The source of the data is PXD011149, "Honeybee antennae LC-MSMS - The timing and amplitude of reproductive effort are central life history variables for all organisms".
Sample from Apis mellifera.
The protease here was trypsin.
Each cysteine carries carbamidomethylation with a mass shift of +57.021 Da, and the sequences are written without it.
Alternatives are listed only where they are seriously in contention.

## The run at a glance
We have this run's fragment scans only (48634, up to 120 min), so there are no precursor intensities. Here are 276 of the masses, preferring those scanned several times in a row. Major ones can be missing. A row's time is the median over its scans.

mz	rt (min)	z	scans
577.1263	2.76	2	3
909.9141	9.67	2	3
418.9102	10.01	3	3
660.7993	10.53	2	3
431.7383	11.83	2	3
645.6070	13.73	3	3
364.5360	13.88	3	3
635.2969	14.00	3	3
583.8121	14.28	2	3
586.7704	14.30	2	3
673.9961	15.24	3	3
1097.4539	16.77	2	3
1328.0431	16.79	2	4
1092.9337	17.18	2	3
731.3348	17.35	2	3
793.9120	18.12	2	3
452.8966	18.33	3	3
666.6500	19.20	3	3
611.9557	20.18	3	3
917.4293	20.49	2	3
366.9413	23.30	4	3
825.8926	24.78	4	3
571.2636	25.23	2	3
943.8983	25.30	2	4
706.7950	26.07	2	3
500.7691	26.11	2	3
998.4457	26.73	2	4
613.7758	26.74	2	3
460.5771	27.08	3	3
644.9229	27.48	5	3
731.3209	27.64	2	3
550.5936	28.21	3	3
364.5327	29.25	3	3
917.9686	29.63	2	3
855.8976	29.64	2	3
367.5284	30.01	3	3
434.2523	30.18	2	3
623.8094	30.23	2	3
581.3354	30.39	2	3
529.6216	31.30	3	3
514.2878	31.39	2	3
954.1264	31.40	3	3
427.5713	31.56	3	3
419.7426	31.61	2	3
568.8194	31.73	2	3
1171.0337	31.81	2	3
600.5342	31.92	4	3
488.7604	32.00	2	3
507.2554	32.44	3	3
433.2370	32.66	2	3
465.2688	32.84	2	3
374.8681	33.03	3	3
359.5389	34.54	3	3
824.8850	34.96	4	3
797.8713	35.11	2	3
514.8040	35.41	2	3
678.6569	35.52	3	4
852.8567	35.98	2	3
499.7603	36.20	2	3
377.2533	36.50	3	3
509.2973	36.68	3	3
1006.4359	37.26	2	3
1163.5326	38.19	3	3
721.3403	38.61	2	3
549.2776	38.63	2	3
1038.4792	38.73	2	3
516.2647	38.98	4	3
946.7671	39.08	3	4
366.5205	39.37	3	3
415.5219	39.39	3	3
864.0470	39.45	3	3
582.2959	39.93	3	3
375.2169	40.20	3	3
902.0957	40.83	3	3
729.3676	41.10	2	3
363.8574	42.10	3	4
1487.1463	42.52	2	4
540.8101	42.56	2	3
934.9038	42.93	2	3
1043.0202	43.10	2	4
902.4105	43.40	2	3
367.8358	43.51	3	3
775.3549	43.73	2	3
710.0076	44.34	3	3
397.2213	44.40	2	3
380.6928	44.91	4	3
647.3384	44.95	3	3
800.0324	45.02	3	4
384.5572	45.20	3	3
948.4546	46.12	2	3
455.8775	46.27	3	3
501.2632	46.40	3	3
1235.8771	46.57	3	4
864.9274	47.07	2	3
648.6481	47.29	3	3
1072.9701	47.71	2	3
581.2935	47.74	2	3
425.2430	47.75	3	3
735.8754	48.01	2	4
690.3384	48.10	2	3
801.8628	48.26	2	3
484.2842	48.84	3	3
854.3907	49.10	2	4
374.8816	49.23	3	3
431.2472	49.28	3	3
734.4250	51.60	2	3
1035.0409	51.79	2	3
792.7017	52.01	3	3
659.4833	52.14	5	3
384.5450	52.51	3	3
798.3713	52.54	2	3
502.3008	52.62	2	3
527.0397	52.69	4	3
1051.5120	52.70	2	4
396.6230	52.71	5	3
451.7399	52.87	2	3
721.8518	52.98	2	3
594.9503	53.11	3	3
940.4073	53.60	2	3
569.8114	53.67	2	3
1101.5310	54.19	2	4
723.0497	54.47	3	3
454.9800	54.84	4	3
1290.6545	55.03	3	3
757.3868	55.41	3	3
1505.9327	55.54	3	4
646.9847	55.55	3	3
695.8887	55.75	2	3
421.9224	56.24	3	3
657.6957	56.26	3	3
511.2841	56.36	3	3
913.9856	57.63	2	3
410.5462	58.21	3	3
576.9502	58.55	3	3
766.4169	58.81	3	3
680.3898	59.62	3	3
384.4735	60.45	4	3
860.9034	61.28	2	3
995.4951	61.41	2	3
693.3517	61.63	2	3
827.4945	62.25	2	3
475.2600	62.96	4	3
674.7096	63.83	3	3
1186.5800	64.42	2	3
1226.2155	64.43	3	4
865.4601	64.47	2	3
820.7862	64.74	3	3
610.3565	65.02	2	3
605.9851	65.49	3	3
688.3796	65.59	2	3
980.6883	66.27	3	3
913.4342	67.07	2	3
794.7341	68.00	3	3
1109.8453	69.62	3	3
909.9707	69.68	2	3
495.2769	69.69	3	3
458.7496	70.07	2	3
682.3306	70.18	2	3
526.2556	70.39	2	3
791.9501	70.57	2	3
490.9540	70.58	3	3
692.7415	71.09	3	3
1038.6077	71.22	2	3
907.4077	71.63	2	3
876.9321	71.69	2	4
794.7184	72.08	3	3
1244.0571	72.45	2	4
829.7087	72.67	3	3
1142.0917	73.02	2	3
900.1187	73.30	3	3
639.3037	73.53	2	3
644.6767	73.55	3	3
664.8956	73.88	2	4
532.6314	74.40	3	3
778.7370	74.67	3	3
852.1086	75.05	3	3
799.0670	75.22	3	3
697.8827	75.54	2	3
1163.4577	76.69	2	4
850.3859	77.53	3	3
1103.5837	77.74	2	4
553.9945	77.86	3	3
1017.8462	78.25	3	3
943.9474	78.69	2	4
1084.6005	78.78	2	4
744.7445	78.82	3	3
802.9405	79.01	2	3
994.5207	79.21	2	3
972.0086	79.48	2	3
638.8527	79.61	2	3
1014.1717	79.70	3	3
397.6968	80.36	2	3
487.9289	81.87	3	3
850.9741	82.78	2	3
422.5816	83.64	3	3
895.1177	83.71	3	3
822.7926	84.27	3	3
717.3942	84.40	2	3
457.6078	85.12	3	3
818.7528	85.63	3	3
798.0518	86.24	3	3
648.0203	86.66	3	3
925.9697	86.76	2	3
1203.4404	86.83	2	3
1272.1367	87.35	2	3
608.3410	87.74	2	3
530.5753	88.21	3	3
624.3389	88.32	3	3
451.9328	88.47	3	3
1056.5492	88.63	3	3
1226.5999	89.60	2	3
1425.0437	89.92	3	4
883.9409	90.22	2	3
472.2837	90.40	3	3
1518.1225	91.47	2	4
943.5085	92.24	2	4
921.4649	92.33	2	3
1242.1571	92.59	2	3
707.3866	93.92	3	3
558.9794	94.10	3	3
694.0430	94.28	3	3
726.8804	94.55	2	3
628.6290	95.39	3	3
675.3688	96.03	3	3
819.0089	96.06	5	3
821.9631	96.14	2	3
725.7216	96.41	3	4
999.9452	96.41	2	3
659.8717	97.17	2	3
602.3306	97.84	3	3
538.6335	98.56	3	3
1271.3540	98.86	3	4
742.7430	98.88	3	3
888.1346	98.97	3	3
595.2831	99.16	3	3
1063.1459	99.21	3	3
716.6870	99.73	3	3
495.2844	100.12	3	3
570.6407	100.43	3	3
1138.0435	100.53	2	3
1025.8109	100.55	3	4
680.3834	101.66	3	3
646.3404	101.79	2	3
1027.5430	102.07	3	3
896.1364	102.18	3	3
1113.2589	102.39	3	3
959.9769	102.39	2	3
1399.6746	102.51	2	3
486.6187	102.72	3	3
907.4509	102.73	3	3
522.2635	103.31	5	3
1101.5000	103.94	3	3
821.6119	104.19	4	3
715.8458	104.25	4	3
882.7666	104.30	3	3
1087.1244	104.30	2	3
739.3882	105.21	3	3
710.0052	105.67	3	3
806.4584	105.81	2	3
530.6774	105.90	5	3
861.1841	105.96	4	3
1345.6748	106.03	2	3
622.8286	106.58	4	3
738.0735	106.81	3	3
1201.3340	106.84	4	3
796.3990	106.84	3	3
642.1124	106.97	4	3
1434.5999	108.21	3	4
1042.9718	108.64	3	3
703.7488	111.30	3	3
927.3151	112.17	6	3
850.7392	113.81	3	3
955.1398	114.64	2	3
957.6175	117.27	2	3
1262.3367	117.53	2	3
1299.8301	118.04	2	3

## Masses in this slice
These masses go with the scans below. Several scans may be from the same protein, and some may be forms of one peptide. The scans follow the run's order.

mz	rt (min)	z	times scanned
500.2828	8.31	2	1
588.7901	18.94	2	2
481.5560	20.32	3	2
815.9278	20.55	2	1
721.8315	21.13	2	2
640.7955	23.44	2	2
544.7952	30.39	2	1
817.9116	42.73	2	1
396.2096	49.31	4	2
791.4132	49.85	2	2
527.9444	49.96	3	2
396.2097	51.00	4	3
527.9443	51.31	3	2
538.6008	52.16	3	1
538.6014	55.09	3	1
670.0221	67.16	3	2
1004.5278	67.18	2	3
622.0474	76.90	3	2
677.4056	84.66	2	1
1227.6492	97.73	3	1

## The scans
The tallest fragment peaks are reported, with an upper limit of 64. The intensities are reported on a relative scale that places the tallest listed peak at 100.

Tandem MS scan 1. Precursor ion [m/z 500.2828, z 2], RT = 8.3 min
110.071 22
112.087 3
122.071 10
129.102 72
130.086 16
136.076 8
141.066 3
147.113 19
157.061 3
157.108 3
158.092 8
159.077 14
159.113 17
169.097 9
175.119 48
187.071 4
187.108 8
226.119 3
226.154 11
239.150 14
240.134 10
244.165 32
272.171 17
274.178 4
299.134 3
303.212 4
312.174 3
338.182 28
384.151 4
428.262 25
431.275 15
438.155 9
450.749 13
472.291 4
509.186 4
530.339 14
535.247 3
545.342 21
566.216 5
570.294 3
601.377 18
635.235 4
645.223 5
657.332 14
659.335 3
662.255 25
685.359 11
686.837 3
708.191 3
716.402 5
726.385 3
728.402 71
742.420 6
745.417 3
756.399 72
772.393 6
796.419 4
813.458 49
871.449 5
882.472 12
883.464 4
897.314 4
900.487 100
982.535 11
Best hit: VSASRPSAPK - 99%
From: MAP/microtubule affinity-regulating kinase 3 (LOC410717, A0A7M7GYD9)
Assignments:
mz,ion
147.113,y1 +K
244.165,y2 +P
742.420,y7
813.458,y8 +A
900.487,y9 +S
450.749,y9^2
187.108,b2 +VS
685.359,b7
756.399,b8 +A
129.102,y1-18
130.086,y1-17
226.154,y2-18
882.472,y9-18
883.464,y9-17
169.097,b2-18
240.134,b3-18
159.113,a2
728.402,a8
112.087,immonium R-17

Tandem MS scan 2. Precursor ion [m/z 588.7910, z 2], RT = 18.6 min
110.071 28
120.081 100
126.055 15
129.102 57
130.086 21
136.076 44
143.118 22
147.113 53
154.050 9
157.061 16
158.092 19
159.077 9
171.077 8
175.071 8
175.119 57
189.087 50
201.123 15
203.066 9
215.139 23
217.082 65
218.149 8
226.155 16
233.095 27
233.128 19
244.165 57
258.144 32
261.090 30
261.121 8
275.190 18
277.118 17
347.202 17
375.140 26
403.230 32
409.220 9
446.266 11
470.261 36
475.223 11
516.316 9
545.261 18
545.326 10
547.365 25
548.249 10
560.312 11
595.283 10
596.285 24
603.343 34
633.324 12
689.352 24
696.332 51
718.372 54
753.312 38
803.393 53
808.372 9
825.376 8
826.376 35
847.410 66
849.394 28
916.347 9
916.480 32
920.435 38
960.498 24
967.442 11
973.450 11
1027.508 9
Best hit: SEIEDSLGQAK - 99%
From: MAP/microtubule affinity-regulating kinase 3 (LOC410717, A0A7M7GYD9)
Assignments:
mz,ion
147.113,y1 +K
218.149,y2 +A
403.230,y4 +GQ
516.316,y5 +L
603.343,y6 +S
718.372,y7 +D
847.410,y8 +E
960.498,y9 +I
217.082,b2 +SE
129.102,y1-18
130.086,y1-17
201.123,y2-17
189.087,a2
258.144,internal SLG
Probable second peptide in the scan: SDFETGEAYR, charge 2, m/z 587.75; its peaks: y1 175.119, b2 203.066, y3 409.220, y5 595.283, y6 696.332, y7 825.376

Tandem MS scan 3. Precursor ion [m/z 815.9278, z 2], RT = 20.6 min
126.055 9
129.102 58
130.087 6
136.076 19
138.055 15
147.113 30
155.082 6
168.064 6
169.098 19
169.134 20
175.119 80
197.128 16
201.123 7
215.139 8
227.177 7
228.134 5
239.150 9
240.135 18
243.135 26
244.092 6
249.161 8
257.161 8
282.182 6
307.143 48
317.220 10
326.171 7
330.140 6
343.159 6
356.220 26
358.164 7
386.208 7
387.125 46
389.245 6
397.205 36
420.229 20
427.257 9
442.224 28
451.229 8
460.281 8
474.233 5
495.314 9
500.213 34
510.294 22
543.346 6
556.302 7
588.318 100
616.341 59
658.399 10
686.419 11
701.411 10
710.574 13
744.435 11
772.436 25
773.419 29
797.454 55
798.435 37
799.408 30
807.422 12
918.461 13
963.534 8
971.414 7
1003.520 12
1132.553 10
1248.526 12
Best hit: QKELESVCNPVVTK - 80%
From: a variant or close relative of Heat shock 70 kDa protein cognate 4 (Hsc70-4, A0A7M6UCT9), if the peptide is right
Assignments:
mz,ion
147.113,y1 +K
543.346,y5
1003.520,y9
1132.553,y10 +E
257.161,b2 +QK
386.208,b3 +E
129.102,y1-18
130.087,y1-17
799.408,y7-18
239.150,b2-18
240.135,b2-17
807.422,prec-17^2

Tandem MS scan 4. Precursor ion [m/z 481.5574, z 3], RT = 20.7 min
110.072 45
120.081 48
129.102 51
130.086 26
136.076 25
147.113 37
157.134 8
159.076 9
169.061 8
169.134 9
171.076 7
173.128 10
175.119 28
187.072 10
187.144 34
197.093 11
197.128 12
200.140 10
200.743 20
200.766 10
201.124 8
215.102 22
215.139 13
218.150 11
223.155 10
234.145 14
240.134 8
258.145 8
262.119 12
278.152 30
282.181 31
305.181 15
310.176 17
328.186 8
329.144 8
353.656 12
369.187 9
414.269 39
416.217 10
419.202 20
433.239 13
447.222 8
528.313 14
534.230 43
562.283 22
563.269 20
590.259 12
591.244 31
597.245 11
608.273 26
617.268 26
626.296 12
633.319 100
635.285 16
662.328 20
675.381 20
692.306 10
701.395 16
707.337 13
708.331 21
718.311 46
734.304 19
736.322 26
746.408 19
Best hit: RFDDTTVQSDMK - 99%
From: a variant or close relative of Heat shock 70 kDa protein cognate 4 (Hsc70-4, A0A7M6UCT9)
Assignments:
mz,ion
147.113,y1 +K
278.152,y2 +M
197.093,y3^2 +D
608.273,y5 +QS
707.337,y6 +V
419.202,b3 +RFD
534.230,b4 +D
635.285,b5 +T
736.322,b6 +T
129.102,y1-18
130.086,y1-17
590.259,y5-18
591.244,y5-17
617.268,b5-18
718.311,b6-18
708.331,a6
120.081,immonium F

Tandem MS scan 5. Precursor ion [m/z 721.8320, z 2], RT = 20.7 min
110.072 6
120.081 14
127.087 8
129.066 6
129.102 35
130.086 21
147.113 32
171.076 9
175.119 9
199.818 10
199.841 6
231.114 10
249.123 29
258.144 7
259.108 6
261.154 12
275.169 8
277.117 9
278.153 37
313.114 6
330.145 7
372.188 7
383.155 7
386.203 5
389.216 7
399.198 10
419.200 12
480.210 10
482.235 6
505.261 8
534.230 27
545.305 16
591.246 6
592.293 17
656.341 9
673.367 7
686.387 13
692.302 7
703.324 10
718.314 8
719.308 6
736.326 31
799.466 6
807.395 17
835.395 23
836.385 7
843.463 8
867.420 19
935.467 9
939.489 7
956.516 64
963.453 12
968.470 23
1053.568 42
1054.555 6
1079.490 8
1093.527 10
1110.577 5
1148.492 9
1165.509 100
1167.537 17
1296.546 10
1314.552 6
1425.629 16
The same neutral mass as scan 4, in a different charge state and at about the same time. The peaks in common include that scan's b3, b4, b6, y1 and y2.
Best hit: RFDDTTVQSDMK - 99%
From: a variant or close relative of Heat shock 70 kDa protein cognate 4 (Hsc70-4, A0A7M6UCT9)
Assignments:
mz,ion
147.113,y1 +K
278.153,y2 +M
480.210,y4 +SD
419.200,b3 +RFD
534.230,b4 +D
736.326,b6 +TT
835.395,b7 +V
963.453,b8 +Q
1165.509,b10 +SD
1296.546,b11 +M
129.102,y1-18
130.086,y1-17
591.246,y5-17
718.314,b6-18
1148.492,b10-17
807.395,a7
120.081,immonium F

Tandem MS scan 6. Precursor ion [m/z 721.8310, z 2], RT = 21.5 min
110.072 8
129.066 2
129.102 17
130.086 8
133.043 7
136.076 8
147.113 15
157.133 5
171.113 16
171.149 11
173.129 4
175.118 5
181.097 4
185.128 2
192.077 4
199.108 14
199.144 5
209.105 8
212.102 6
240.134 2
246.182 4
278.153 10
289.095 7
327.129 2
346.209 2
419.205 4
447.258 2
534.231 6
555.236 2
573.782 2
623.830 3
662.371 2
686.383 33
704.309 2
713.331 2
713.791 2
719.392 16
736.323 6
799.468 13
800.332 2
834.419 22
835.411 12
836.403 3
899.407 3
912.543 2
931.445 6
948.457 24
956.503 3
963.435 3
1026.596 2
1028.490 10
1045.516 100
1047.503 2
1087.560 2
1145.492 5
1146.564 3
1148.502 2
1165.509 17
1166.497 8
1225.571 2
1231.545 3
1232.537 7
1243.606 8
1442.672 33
The same precursor as scan 5. Shared peaks include that scan's b3, b4, b6, b10, y1 and y2.
Best hit: RFDDTTVQSDMK - 99%
From: a variant or close relative of Heat shock 70 kDa protein cognate 4 (Hsc70-4, A0A7M6UCT9)
Assignments:
mz,ion
147.113,y1 +K
278.153,y2 +M
419.205,b3 +RFD
534.231,b4 +D
736.323,b6 +TT
1165.509,b10
129.102,y1-18
130.086,y1-17
Probable second peptide in the scan: GACQNIIPAATGAAK, charge 2, m/z 721.88; its peaks: b2 129.066, b3 289.095, y4 346.209, y5 447.258, y8 686.383, y9 799.468, y11 1026.596

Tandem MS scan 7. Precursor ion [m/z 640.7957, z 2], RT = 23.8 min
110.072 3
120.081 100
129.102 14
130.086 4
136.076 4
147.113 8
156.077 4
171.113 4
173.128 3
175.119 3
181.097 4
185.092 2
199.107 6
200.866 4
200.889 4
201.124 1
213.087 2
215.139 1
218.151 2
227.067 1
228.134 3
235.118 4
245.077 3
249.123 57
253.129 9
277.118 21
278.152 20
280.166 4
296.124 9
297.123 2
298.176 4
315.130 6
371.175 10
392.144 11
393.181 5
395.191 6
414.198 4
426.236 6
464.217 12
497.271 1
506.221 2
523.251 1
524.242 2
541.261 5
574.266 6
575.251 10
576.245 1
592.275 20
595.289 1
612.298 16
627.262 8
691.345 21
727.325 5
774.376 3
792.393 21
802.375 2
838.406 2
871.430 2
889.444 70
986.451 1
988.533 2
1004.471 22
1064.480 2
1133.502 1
Best hit: FEDPTVQADMK - 99%
From: Heat shock 70 kDa protein cognate 4 (Hsc70-4, A0A7M6UCT9)
Assignments:
mz,ion
147.113,y1 +K
278.152,y2 +M
393.181,y3 +D
464.217,y4 +A
592.275,y5 +Q
691.345,y6 +V
792.393,y7 +T
889.444,y8 +P
1004.471,y9 +D
277.118,b2 +FE
392.144,b3 +D
129.102,y1-18
130.086,y1-17
574.266,y5-18
575.251,y5-17
774.376,y7-18
871.430,y8-18
986.451,y9-18
249.123,a2
171.113,internal PT-28
173.128,internal TV-28
181.097,internal PT-18
185.092,internal DP-28
199.107,internal PT
201.124,internal TV
213.087,internal DP
227.067,internal ED-18
228.134,internal VQ
245.077,internal ED
280.166,internal PTV-18
298.176,internal PTV
315.130,internal QAD
414.198,internal VQAD
426.236,internal PTVQ
497.271,internal PTVQA
612.298,internal PTVQAD
120.081,immonium F

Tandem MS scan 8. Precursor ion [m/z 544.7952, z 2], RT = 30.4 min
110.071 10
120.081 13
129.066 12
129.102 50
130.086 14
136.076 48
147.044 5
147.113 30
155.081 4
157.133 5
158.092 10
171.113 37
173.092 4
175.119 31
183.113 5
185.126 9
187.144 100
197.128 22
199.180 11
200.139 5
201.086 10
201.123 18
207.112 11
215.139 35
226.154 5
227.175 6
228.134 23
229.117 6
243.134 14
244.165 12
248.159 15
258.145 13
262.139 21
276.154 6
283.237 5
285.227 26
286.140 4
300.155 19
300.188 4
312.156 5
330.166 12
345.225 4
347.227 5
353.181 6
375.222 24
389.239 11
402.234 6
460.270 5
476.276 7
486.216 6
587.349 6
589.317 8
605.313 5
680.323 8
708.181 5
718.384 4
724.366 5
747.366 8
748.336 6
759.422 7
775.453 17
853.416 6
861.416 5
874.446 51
Best hit: TIDAVEALEK - 99%
From: Galactokinase (100577378, A0A7M7GRZ4)
Assignments:
mz,ion
147.113,y1 +K
276.154,y2 +E
389.239,y3 +L
460.270,y4 +A
589.317,y5 +E
759.422,y7 +AV
874.446,y8 +D
215.139,b2 +TI
330.166,b3 +D
129.102,y1-18
130.086,y1-17
258.145,y2-18
197.128,b2-18
312.156,b3-18
187.144,a2
286.140,internal DAV
300.155,internal IDA

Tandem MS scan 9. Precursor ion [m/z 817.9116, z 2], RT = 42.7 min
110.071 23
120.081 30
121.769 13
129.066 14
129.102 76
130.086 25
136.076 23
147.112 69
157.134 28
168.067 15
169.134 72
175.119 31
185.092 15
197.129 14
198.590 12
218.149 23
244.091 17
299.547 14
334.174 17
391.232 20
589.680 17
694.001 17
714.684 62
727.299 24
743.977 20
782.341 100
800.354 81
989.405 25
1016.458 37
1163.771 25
Best hit: unassigned

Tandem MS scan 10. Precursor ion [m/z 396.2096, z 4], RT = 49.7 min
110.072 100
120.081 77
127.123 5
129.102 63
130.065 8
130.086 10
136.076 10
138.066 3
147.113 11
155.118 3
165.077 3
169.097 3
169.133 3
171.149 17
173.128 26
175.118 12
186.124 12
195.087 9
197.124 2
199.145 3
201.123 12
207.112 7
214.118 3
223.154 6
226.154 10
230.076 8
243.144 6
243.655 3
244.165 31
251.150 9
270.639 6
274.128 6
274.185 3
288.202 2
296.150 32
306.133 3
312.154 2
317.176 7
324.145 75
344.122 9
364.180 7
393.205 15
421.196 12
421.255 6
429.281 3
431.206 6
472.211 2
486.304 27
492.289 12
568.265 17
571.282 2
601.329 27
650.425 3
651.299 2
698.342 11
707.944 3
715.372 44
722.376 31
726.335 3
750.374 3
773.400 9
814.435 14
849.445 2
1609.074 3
Best hit: HWPFTVVNDGGKPK - 99%
From: Heat shock 70 kDa protein cognate 4 (Hsc70-4, A0A7M6UCT9)
Assignments:
mz,ion
147.113,y1 +K
244.165,y2 +P
429.281,y4 +GK
486.304,y5 +G
243.655,y5^2
601.329,y6 +D
715.372,y7 +N
814.435,y8 +V
324.145,b2 +HW
421.196,b3 +P
568.265,b4 +F
129.102,y1-18
130.086,y1-17
226.154,y2-18
698.342,y7-17
306.133,b2-18
651.299,b5-18
750.374,b6-18
849.445,b7-18
296.150,a2
393.205,a3
171.149,internal VV-28
173.128,internal TV-28
186.124,internal GK
199.145,internal VV
201.123,internal TV
214.118,internal VN
230.076,internal ND
243.144,internal GGK
344.122,internal NDGG
431.206,internal WPF
110.072,immonium H
120.081,immonium F

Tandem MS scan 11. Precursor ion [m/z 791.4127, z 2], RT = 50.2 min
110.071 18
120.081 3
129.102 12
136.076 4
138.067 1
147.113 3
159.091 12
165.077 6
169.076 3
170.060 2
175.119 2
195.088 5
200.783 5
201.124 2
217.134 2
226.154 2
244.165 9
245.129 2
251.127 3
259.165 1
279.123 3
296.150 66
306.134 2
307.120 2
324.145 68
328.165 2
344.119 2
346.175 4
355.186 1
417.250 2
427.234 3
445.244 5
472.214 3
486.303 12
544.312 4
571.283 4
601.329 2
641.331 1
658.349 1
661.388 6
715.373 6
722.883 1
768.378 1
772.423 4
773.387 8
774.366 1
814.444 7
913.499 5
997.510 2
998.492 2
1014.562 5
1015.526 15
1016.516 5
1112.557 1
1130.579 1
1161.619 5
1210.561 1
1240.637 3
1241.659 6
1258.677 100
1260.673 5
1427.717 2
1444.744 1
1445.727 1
Same neutral mass as scan 10, in a different charge state. Shared peaks include scan 10's b2, y1, y2, y5, y6, y7 and y8.
Best hit: HWPFTVVNDGGKPK - 99%
From: Heat shock 70 kDa protein cognate 4 (Hsc70-4, A0A7M6UCT9)
Assignments:
mz,ion
147.113,y1 +K
244.165,y2 +P
486.303,y5 +GGK
601.329,y6 +D
715.373,y7 +N
814.444,y8 +V
913.499,y9 +V
1014.562,y10 +T
1161.619,y11 +F
1258.677,y12 +P
1444.744,y13 +W
722.883,y13^2
324.145,b2 +HW
768.378,b6
1210.561,b11
129.102,y1-18
226.154,y2-18
1241.659,y12-17
1427.717,y13-17
306.134,b2-18
296.150,a2
201.124,internal TV
217.134,internal PF-28
245.129,internal PF
328.165,internal PFT-18
344.119,internal NDGG
346.175,internal PFT
445.244,internal PFTV
544.312,internal PFTVV
110.071,immonium H
120.081,immonium F
159.091,immonium W

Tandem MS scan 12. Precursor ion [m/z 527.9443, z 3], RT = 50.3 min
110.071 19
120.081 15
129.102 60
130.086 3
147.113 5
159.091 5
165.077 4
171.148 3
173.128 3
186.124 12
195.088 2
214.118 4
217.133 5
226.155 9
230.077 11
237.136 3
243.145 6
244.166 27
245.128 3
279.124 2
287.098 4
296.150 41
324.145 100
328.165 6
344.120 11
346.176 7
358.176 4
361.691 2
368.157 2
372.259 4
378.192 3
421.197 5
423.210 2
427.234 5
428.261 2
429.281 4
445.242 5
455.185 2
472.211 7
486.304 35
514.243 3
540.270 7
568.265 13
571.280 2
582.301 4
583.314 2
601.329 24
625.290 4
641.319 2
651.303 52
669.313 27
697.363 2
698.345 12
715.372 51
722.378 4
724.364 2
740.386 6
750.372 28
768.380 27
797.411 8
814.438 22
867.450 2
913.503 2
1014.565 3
Same neutral mass as scan 11, in a different charge state and at about the same time. The peaks in common include scan 11's y1, y2, y5, y6, y7, y8, y9 and y10.
Best hit: HWPFTVVNDGGKPK - 99%
From: Heat shock 70 kDa protein cognate 4 (Hsc70-4, A0A7M6UCT9)
Assignments:
mz,ion
147.113,y1 +K
244.166,y2 +P
372.259,y3 +K
429.281,y4 +G
486.304,y5 +G
601.329,y6 +D
715.372,y7 +N
814.438,y8 +V
913.503,y9 +V
1014.565,y10 +T
324.145,b2 +HW
421.197,b3 +P
568.265,b4 +F
669.313,b5 +T
768.380,b6 +V
867.450,b7 +V
129.102,y1-18
130.086,y1-17
226.155,y2-18
583.314,y6-18
697.363,y7-18
698.345,y7-17
797.411,y8-17
651.303,b5-18
750.372,b6-18
296.150,a2
540.270,a4
641.319,a5
740.386,a6
186.124,internal GK
214.118,internal VN
217.133,internal PF-28
230.077,internal ND
243.145,internal GGK
245.128,internal PF
287.098,internal NDG
328.165,internal PFT-18
344.120,internal NDGG
346.176,internal PFT
445.242,internal PFTV
110.071,immonium H
120.081,immonium F
159.091,immonium W

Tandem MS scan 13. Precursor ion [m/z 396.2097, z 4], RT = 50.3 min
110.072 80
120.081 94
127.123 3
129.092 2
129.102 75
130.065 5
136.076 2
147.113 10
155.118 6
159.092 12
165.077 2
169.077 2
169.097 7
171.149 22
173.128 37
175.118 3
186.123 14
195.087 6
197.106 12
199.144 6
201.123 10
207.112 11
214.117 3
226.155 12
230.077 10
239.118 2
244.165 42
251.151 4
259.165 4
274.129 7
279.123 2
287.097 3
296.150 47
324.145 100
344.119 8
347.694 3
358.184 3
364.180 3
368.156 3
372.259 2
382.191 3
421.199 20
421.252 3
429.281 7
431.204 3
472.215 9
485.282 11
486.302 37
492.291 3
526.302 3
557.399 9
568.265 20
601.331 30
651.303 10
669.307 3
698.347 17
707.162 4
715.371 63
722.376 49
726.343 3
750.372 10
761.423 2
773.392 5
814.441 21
Same precursor as scan 10. The peaks in common include that scan's b4, y1, y2, y4, y5, y6, y7 and y8.
Best hit: HWPFTVVNDGGKPK - 99%
From: Heat shock 70 kDa protein cognate 4 (Hsc70-4, A0A7M6UCT9)
Assignments:
mz,ion
147.113,y1 +K
244.165,y2 +P
372.259,y3 +K
429.281,y4 +G
486.302,y5 +G
601.331,y6 +D
715.371,y7 +N
814.441,y8 +V
324.145,b2 +HW
421.199,b3 +P
568.265,b4 +F
669.307,b5 +T
129.102,y1-18
226.155,y2-18
698.347,y7-17
651.303,b5-18
750.372,b6-18
296.150,a2
171.149,internal VV-28
173.128,internal TV-28
186.123,internal GK
199.144,internal VV
201.123,internal TV
214.117,internal VN
230.077,internal ND
287.097,internal NDG
344.119,internal NDGG
431.204,internal WPF
110.072,immonium H
120.081,immonium F
159.092,immonium W

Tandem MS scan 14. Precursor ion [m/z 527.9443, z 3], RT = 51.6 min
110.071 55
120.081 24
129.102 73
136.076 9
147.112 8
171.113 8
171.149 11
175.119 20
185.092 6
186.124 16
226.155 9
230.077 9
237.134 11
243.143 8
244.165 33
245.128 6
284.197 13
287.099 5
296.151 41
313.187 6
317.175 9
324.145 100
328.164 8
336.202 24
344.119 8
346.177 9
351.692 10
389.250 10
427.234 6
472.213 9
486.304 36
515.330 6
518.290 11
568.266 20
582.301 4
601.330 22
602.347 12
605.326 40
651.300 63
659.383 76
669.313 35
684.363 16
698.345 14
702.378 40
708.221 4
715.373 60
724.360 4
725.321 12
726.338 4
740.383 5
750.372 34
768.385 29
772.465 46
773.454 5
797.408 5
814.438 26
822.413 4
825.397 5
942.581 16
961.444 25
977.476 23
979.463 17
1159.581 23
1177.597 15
Same precursor as scan 12. The peaks in common include that scan's b5, b6, y1, y2, y5, y6, y7 and y8.
Best hit: HWPFTVVNDGGKPK - 99%
From: Heat shock 70 kDa protein cognate 4 (Hsc70-4, A0A7M6UCT9)
Assignments:
mz,ion
147.112,y1 +K
244.165,y2 +P
486.304,y5 +GGK
601.330,y6 +D
715.373,y7 +N
814.438,y8 +V
324.145,b2 +HW
568.266,b4 +PF
669.313,b5 +T
768.385,b6 +V
129.102,y1-18
226.155,y2-18
698.345,y7-17
797.408,y8-17
651.300,b5-18
750.372,b6-18
296.151,a2
740.383,a6
186.124,internal GK
230.077,internal ND
243.143,internal GGK
245.128,internal PF
287.099,internal NDG
313.187,internal VVN
328.164,internal PFT-18
344.119,internal NDGG
346.177,internal PFT
110.071,immonium H
120.081,immonium F
Probable second peptide in the scan: VVHVSSSSGHLSLIPSETLR, charge 4, m/z 527.04; its peaks: y1 175.119, b3 336.202, y3 389.250, y4 518.290, y5 605.326, y6 702.378, b10 977.476, b12 1177.597

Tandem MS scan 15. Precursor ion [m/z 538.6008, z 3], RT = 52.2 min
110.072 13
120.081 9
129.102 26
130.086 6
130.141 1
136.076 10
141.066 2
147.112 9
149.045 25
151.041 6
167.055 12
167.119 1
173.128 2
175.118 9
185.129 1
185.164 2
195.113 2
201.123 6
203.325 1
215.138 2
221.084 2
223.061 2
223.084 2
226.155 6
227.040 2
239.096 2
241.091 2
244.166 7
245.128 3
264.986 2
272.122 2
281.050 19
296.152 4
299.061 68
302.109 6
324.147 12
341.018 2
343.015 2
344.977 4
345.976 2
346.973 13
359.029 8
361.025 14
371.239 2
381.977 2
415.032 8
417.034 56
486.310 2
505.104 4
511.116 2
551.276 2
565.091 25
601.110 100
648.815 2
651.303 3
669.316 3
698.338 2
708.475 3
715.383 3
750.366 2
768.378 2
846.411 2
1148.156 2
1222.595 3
Best hit: HWPFTVMNDGGKPK - 90%
From: a variant or close relative of Heat shock 70 kDa protein cognate 4 (Hsc70-4, A0A7M6UCT9)
Assignments:
mz,ion
147.112,y1 +K
244.166,y2 +P
486.310,y5 +GGK
715.383,y7 +ND
846.411,y8 +M
324.147,b2 +HW
669.316,b5 +PFT
768.378,b6 +V
129.102,y1-18
130.086,y1-17
226.155,y2-18
698.338,y7-17
651.303,b5-18
750.366,b6-18
296.152,a2
110.072,immonium H
120.081,immonium F

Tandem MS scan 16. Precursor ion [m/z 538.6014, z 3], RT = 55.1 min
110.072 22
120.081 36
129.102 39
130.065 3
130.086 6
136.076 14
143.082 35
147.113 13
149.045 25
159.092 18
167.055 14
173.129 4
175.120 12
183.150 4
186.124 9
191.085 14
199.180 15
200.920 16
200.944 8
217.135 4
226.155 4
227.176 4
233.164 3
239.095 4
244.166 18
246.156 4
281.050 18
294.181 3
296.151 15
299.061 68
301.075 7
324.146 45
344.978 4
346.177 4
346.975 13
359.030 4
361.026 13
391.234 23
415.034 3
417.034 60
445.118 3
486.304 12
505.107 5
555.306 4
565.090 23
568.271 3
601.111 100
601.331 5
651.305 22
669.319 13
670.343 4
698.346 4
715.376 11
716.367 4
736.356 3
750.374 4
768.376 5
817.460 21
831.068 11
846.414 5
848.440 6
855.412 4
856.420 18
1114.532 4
Same precursor as scan 15, but 3 min later. Recurring here: that scan's b2, b5, y1, y2, y5, y7 and y8.
Best hit: HWPFTVMNDGGKPK - 99%
From: a variant or close relative of Heat shock 70 kDa protein cognate 4 (Hsc70-4, A0A7M6UCT9)
Assignments:
mz,ion
147.113,y1 +K
244.166,y2 +P
486.304,y5 +GGK
601.331,y6 +D
715.376,y7 +N
846.414,y8 +M
324.146,b2 +HW
568.271,b4 +PF
669.319,b5 +T
129.102,y1-18
130.086,y1-17
226.155,y2-18
698.346,y7-17
651.305,b5-18
750.374,b6-18
296.151,a2
346.177,internal PFT
110.072,immonium H
120.081,immonium F
159.092,immonium W

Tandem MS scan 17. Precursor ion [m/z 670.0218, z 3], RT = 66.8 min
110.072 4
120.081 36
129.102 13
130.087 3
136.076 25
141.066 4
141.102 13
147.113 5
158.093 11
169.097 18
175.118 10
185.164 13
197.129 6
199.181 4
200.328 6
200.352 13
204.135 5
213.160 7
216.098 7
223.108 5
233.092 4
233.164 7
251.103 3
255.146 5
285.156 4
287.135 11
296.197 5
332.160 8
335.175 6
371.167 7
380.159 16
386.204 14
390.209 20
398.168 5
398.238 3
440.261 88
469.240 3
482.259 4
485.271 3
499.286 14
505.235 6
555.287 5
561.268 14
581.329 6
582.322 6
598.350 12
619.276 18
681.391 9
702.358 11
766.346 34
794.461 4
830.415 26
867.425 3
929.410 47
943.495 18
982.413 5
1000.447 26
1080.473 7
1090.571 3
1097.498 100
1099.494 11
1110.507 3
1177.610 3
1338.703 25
Best hit: IVTNAVITVPAYFNDSQR - 99%
From: a variant or close relative of Heat shock 70 kDa protein cognate 4 (Hsc70-4, A0A7M6UCT9)
Assignments:
mz,ion
175.118,y1 +R
390.209,y3 +SQ
505.235,y4 +D
619.276,y5 +N
766.346,y6 +F
929.410,y7 +Y
1000.447,y8 +A
1097.498,y9 +P
213.160,b2 +IV
499.286,b5 +TNA
598.350,b6 +V
158.093,y1-17
1080.473,y9-17
296.197,b3-18
482.259,b5-17
581.329,b6-17
185.164,a2
141.102,internal PA-28
169.097,internal PA
197.129,internal VP
216.098,internal TN
285.156,internal NAV
287.135,internal TNA
332.160,internal PAY
386.204,internal VTNA
398.238,internal NAVI
120.081,immonium F
136.076,immonium Y

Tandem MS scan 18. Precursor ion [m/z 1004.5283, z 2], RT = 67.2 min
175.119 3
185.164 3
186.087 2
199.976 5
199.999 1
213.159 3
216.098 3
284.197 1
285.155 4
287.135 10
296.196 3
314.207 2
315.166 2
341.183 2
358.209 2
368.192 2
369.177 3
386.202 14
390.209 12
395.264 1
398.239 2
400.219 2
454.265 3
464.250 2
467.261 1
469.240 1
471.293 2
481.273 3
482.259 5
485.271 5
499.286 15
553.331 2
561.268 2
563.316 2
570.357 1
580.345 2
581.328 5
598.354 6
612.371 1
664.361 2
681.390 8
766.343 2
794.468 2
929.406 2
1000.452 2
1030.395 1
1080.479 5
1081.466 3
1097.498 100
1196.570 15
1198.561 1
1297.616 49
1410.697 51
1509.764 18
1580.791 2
Same neutral mass as scan 17, in a different charge state and at about the same time. The peaks in common include scan 17's b5, b6, y1, y3, y6, y7, y8 and y9.
Best hit: IVTNAVITVPAYFNDSQR - 99%
From: a variant or close relative of Heat shock 70 kDa protein cognate 4 (Hsc70-4, A0A7M6UCT9)
Assignments:
mz,ion
175.119,y1 +R
390.209,y3 +SQ
766.343,y6 +FND
929.406,y7 +Y
1000.452,y8 +A
1097.498,y9 +P
1196.570,y10 +V
1297.616,y11 +T
1410.697,y12 +I
1509.764,y13 +V
1580.791,y14 +A
213.159,b2 +IV
314.207,b3 +T
499.286,b5 +NA
598.354,b6 +V
1080.479,y9-17
296.196,b3-18
481.273,b5-18
482.259,b5-17
580.345,b6-18
581.328,b6-17
794.468,b8-18
185.164,a2
471.293,a5
570.357,a6
186.087,internal NA
216.098,internal TN
284.197,internal AVI
285.155,internal NAV
287.135,internal TNA
315.166,internal VTN
386.202,internal VTNA
398.239,internal NAVI

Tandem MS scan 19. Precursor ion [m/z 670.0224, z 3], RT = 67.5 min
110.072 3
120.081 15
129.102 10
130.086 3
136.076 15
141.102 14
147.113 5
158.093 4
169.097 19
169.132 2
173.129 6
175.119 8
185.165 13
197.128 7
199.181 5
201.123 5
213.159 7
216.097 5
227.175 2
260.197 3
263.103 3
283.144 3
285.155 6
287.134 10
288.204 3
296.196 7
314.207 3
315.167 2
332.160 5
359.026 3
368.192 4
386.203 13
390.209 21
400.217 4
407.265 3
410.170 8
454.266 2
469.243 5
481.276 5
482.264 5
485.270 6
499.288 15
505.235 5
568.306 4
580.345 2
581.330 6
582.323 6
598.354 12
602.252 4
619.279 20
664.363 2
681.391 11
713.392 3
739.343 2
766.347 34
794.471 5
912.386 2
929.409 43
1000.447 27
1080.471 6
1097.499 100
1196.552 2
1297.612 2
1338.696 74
The same precursor as scan 17. Shared peaks include scan 17's y1, y3, y4, y5, y6, y7, y8 and y9.
Best hit: IVTNAVITVPAYFNDSQR - 99%
From: a variant or close relative of Heat shock 70 kDa protein cognate 4 (Hsc70-4, A0A7M6UCT9)
Assignments:
mz,ion
175.119,y1 +R
390.209,y3 +SQ
505.235,y4 +D
619.279,y5 +N
766.347,y6 +F
929.409,y7 +Y
1000.447,y8 +A
1097.499,y9 +P
1297.612,y11 +TV
213.159,b2 +IV
314.207,b3 +T
499.288,b5 +NA
598.354,b6 +V
158.093,y1-17
602.252,y5-17
912.386,y7-17
1080.471,y9-17
296.196,b3-18
481.276,b5-18
482.264,b5-17
580.345,b6-18
581.330,b6-17
794.471,b8-18
185.165,a2
141.102,internal PA-28
169.097,internal PA
169.132,internal VP-28
173.129,internal VT-28
197.128,internal VP
201.123,internal VT
216.097,internal TN
285.155,internal NAV
287.134,internal TNA
315.167,internal VTN
332.160,internal PAY
386.203,internal VTNA
120.081,immonium F
136.076,immonium Y

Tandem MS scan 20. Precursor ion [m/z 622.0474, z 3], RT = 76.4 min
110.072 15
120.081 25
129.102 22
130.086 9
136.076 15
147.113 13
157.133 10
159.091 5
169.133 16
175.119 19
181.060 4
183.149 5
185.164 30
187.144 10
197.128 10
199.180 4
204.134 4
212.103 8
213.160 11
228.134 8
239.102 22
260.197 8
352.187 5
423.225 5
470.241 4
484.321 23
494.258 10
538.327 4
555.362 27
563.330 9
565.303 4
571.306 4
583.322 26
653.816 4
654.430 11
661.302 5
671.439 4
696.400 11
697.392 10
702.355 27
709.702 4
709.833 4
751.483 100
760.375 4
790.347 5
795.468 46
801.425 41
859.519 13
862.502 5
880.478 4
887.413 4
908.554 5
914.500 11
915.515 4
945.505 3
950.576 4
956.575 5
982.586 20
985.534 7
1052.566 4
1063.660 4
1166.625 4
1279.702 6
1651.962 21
Best hit: VLITRPDIPSTALNLLK - 99%
From: Glyoxylate reductase/hydroxypyruvate reductase (551667, A0A7M7GAM7)
Assignments:
mz,ion
147.113,y1 +K
260.197,y2 +L
187.144,y3^2 +L
671.439,y6 +ALN
859.519,y8 +ST
956.575,y9 +P
1651.962,y15
213.160,b2 +VL
795.468,b7
908.554,b8 +I
129.102,y1-18
130.086,y1-17
185.164,a2
423.225,internal PDIP
484.321,internal LITR

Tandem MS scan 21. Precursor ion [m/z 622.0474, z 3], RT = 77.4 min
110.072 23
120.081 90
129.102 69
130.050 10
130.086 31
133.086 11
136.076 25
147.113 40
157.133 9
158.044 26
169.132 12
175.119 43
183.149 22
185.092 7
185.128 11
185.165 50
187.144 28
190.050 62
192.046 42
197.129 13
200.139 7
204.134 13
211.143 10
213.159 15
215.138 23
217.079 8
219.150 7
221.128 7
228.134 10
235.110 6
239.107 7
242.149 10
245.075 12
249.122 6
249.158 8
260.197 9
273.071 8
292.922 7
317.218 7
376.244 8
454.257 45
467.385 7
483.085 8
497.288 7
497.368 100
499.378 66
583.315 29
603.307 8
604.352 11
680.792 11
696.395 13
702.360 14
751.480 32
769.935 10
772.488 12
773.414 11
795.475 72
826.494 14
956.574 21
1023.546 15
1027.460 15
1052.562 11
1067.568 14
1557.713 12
The same precursor as scan 20. Recurring here: scan 20's b2, b7, y1, y2, y3^2 and y9.
Best hit: VLITRPDIPSTALNLLK - 99%
From: Glyoxylate reductase/hydroxypyruvate reductase (551667, A0A7M7GAM7)
Assignments:
mz,ion
147.113,y1 +K
260.197,y2 +L
187.144,y3^2 +L
772.488,y7
956.574,y9 +PS
826.494,y15^2
213.159,b2 +VL
795.475,b7
129.102,y1-18
130.086,y1-17
185.165,a2

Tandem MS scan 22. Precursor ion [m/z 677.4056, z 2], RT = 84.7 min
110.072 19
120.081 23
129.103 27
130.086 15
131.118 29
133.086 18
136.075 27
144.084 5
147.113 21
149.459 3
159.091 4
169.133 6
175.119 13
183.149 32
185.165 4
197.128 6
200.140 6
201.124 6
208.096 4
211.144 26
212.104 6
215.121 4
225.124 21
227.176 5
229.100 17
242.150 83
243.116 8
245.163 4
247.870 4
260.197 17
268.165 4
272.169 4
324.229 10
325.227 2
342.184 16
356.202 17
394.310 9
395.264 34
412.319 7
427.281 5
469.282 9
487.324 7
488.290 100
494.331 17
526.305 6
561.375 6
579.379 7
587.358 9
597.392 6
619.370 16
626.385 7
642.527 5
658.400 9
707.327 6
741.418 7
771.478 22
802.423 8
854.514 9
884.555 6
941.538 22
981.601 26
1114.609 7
Best hit: LQMPILAVPMIK - 99%
From: Vesicular glutamate transporter 2.1 isoform X1 (725462, A0A7M7H1A1)
Assignments:
mz,ion
147.113,y1 +K
260.197,y2 +I
488.290,y4 +PM
587.358,y5 +V
658.400,y6 +A
771.478,y7 +L
884.555,y8 +I
242.150,b2 +LQ
129.103,y1-18
130.086,y1-17
225.124,b2-17
268.165,internal AVP
324.229,internal PIL
342.184,internal MPI
395.264,internal PILA
494.331,internal PILAV

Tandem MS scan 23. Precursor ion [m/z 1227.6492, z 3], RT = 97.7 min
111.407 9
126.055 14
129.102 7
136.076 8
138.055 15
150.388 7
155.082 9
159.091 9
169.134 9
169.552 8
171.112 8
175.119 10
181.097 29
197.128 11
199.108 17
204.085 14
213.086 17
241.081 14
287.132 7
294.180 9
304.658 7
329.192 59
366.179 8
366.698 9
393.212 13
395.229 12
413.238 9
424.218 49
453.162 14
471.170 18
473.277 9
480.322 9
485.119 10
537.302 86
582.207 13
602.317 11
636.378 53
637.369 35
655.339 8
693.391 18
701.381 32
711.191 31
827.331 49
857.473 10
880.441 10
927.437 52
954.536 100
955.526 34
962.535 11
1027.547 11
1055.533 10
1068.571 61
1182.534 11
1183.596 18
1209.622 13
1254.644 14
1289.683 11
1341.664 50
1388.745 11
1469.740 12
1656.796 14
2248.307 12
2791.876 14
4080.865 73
Best hit: none found

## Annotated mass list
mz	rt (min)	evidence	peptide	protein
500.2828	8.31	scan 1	VSASRPSAPK	MAP/microtubule affinity-regulating kinase 3 (A0A7M7GYD9)
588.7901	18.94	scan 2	SEIEDSLGQAK	MAP/microtubule affinity-regulating kinase 3 (A0A7M7GYD9)
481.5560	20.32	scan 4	RFDDTTVQSDMK	a variant or close relative of Hsc70-4
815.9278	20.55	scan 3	QKELESVCNPVVTK (uncertain)	a variant or close relative of Hsc70-4, if the peptide is right
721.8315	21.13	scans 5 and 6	RFDDTTVQSDMK	a variant or close relative of Hsc70-4
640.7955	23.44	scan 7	FEDPTVQADMK	Hsc70-4
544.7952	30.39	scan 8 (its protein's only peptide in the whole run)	TIDAVEALEK	Galactokinase (A0A7M7GRZ4) (rests on one peptide)
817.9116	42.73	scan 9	not assigned	-
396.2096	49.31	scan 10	HWPFTVVNDGGKPK	Hsc70-4
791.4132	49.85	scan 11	HWPFTVVNDGGKPK	Hsc70-4
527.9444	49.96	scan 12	HWPFTVVNDGGKPK	Hsc70-4
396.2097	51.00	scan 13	HWPFTVVNDGGKPK	Hsc70-4
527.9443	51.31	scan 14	HWPFTVVNDGGKPK	Hsc70-4
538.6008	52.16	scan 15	HWPFTVMNDGGKPK	a variant or close relative of Hsc70-4
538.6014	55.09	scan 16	HWPFTVMNDGGKPK	a variant or close relative of Hsc70-4
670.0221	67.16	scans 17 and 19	IVTNAVITVPAYFNDSQR	a variant or close relative of Hsc70-4
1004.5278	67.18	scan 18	IVTNAVITVPAYFNDSQR	a variant or close relative of Hsc70-4
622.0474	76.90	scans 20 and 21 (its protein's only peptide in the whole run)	VLITRPDIPSTALNLLK	Glyoxylate reductase/hydroxypyruvate reductase (A0A7M7GAM7) (rests on one peptide)
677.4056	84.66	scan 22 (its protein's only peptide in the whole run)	LQMPILAVPMIK	Vesicular glutamate transporter 2.1 isoform X1 (A0A7M7H1A1) (rests on one peptide)
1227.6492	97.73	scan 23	not assigned	-

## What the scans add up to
- Scans 1 and 2: 2 peptides of MAP/microtubule affinity-regulating kinase 3 (LOC410717, A0A7M7GYD9). These scans cover residues 649-659 and 797-806 of its 1131 residues.
- Scans 4, 5, 6, 7, 10, 11, 12, 13, 14, 15, 16, 17, 18 and 19: 5 peptides of Heat shock 70 kDa protein cognate 4 (Hsc70-4, A0A7M6UCT9) or of its close relatives. Scan 3 may belong here too.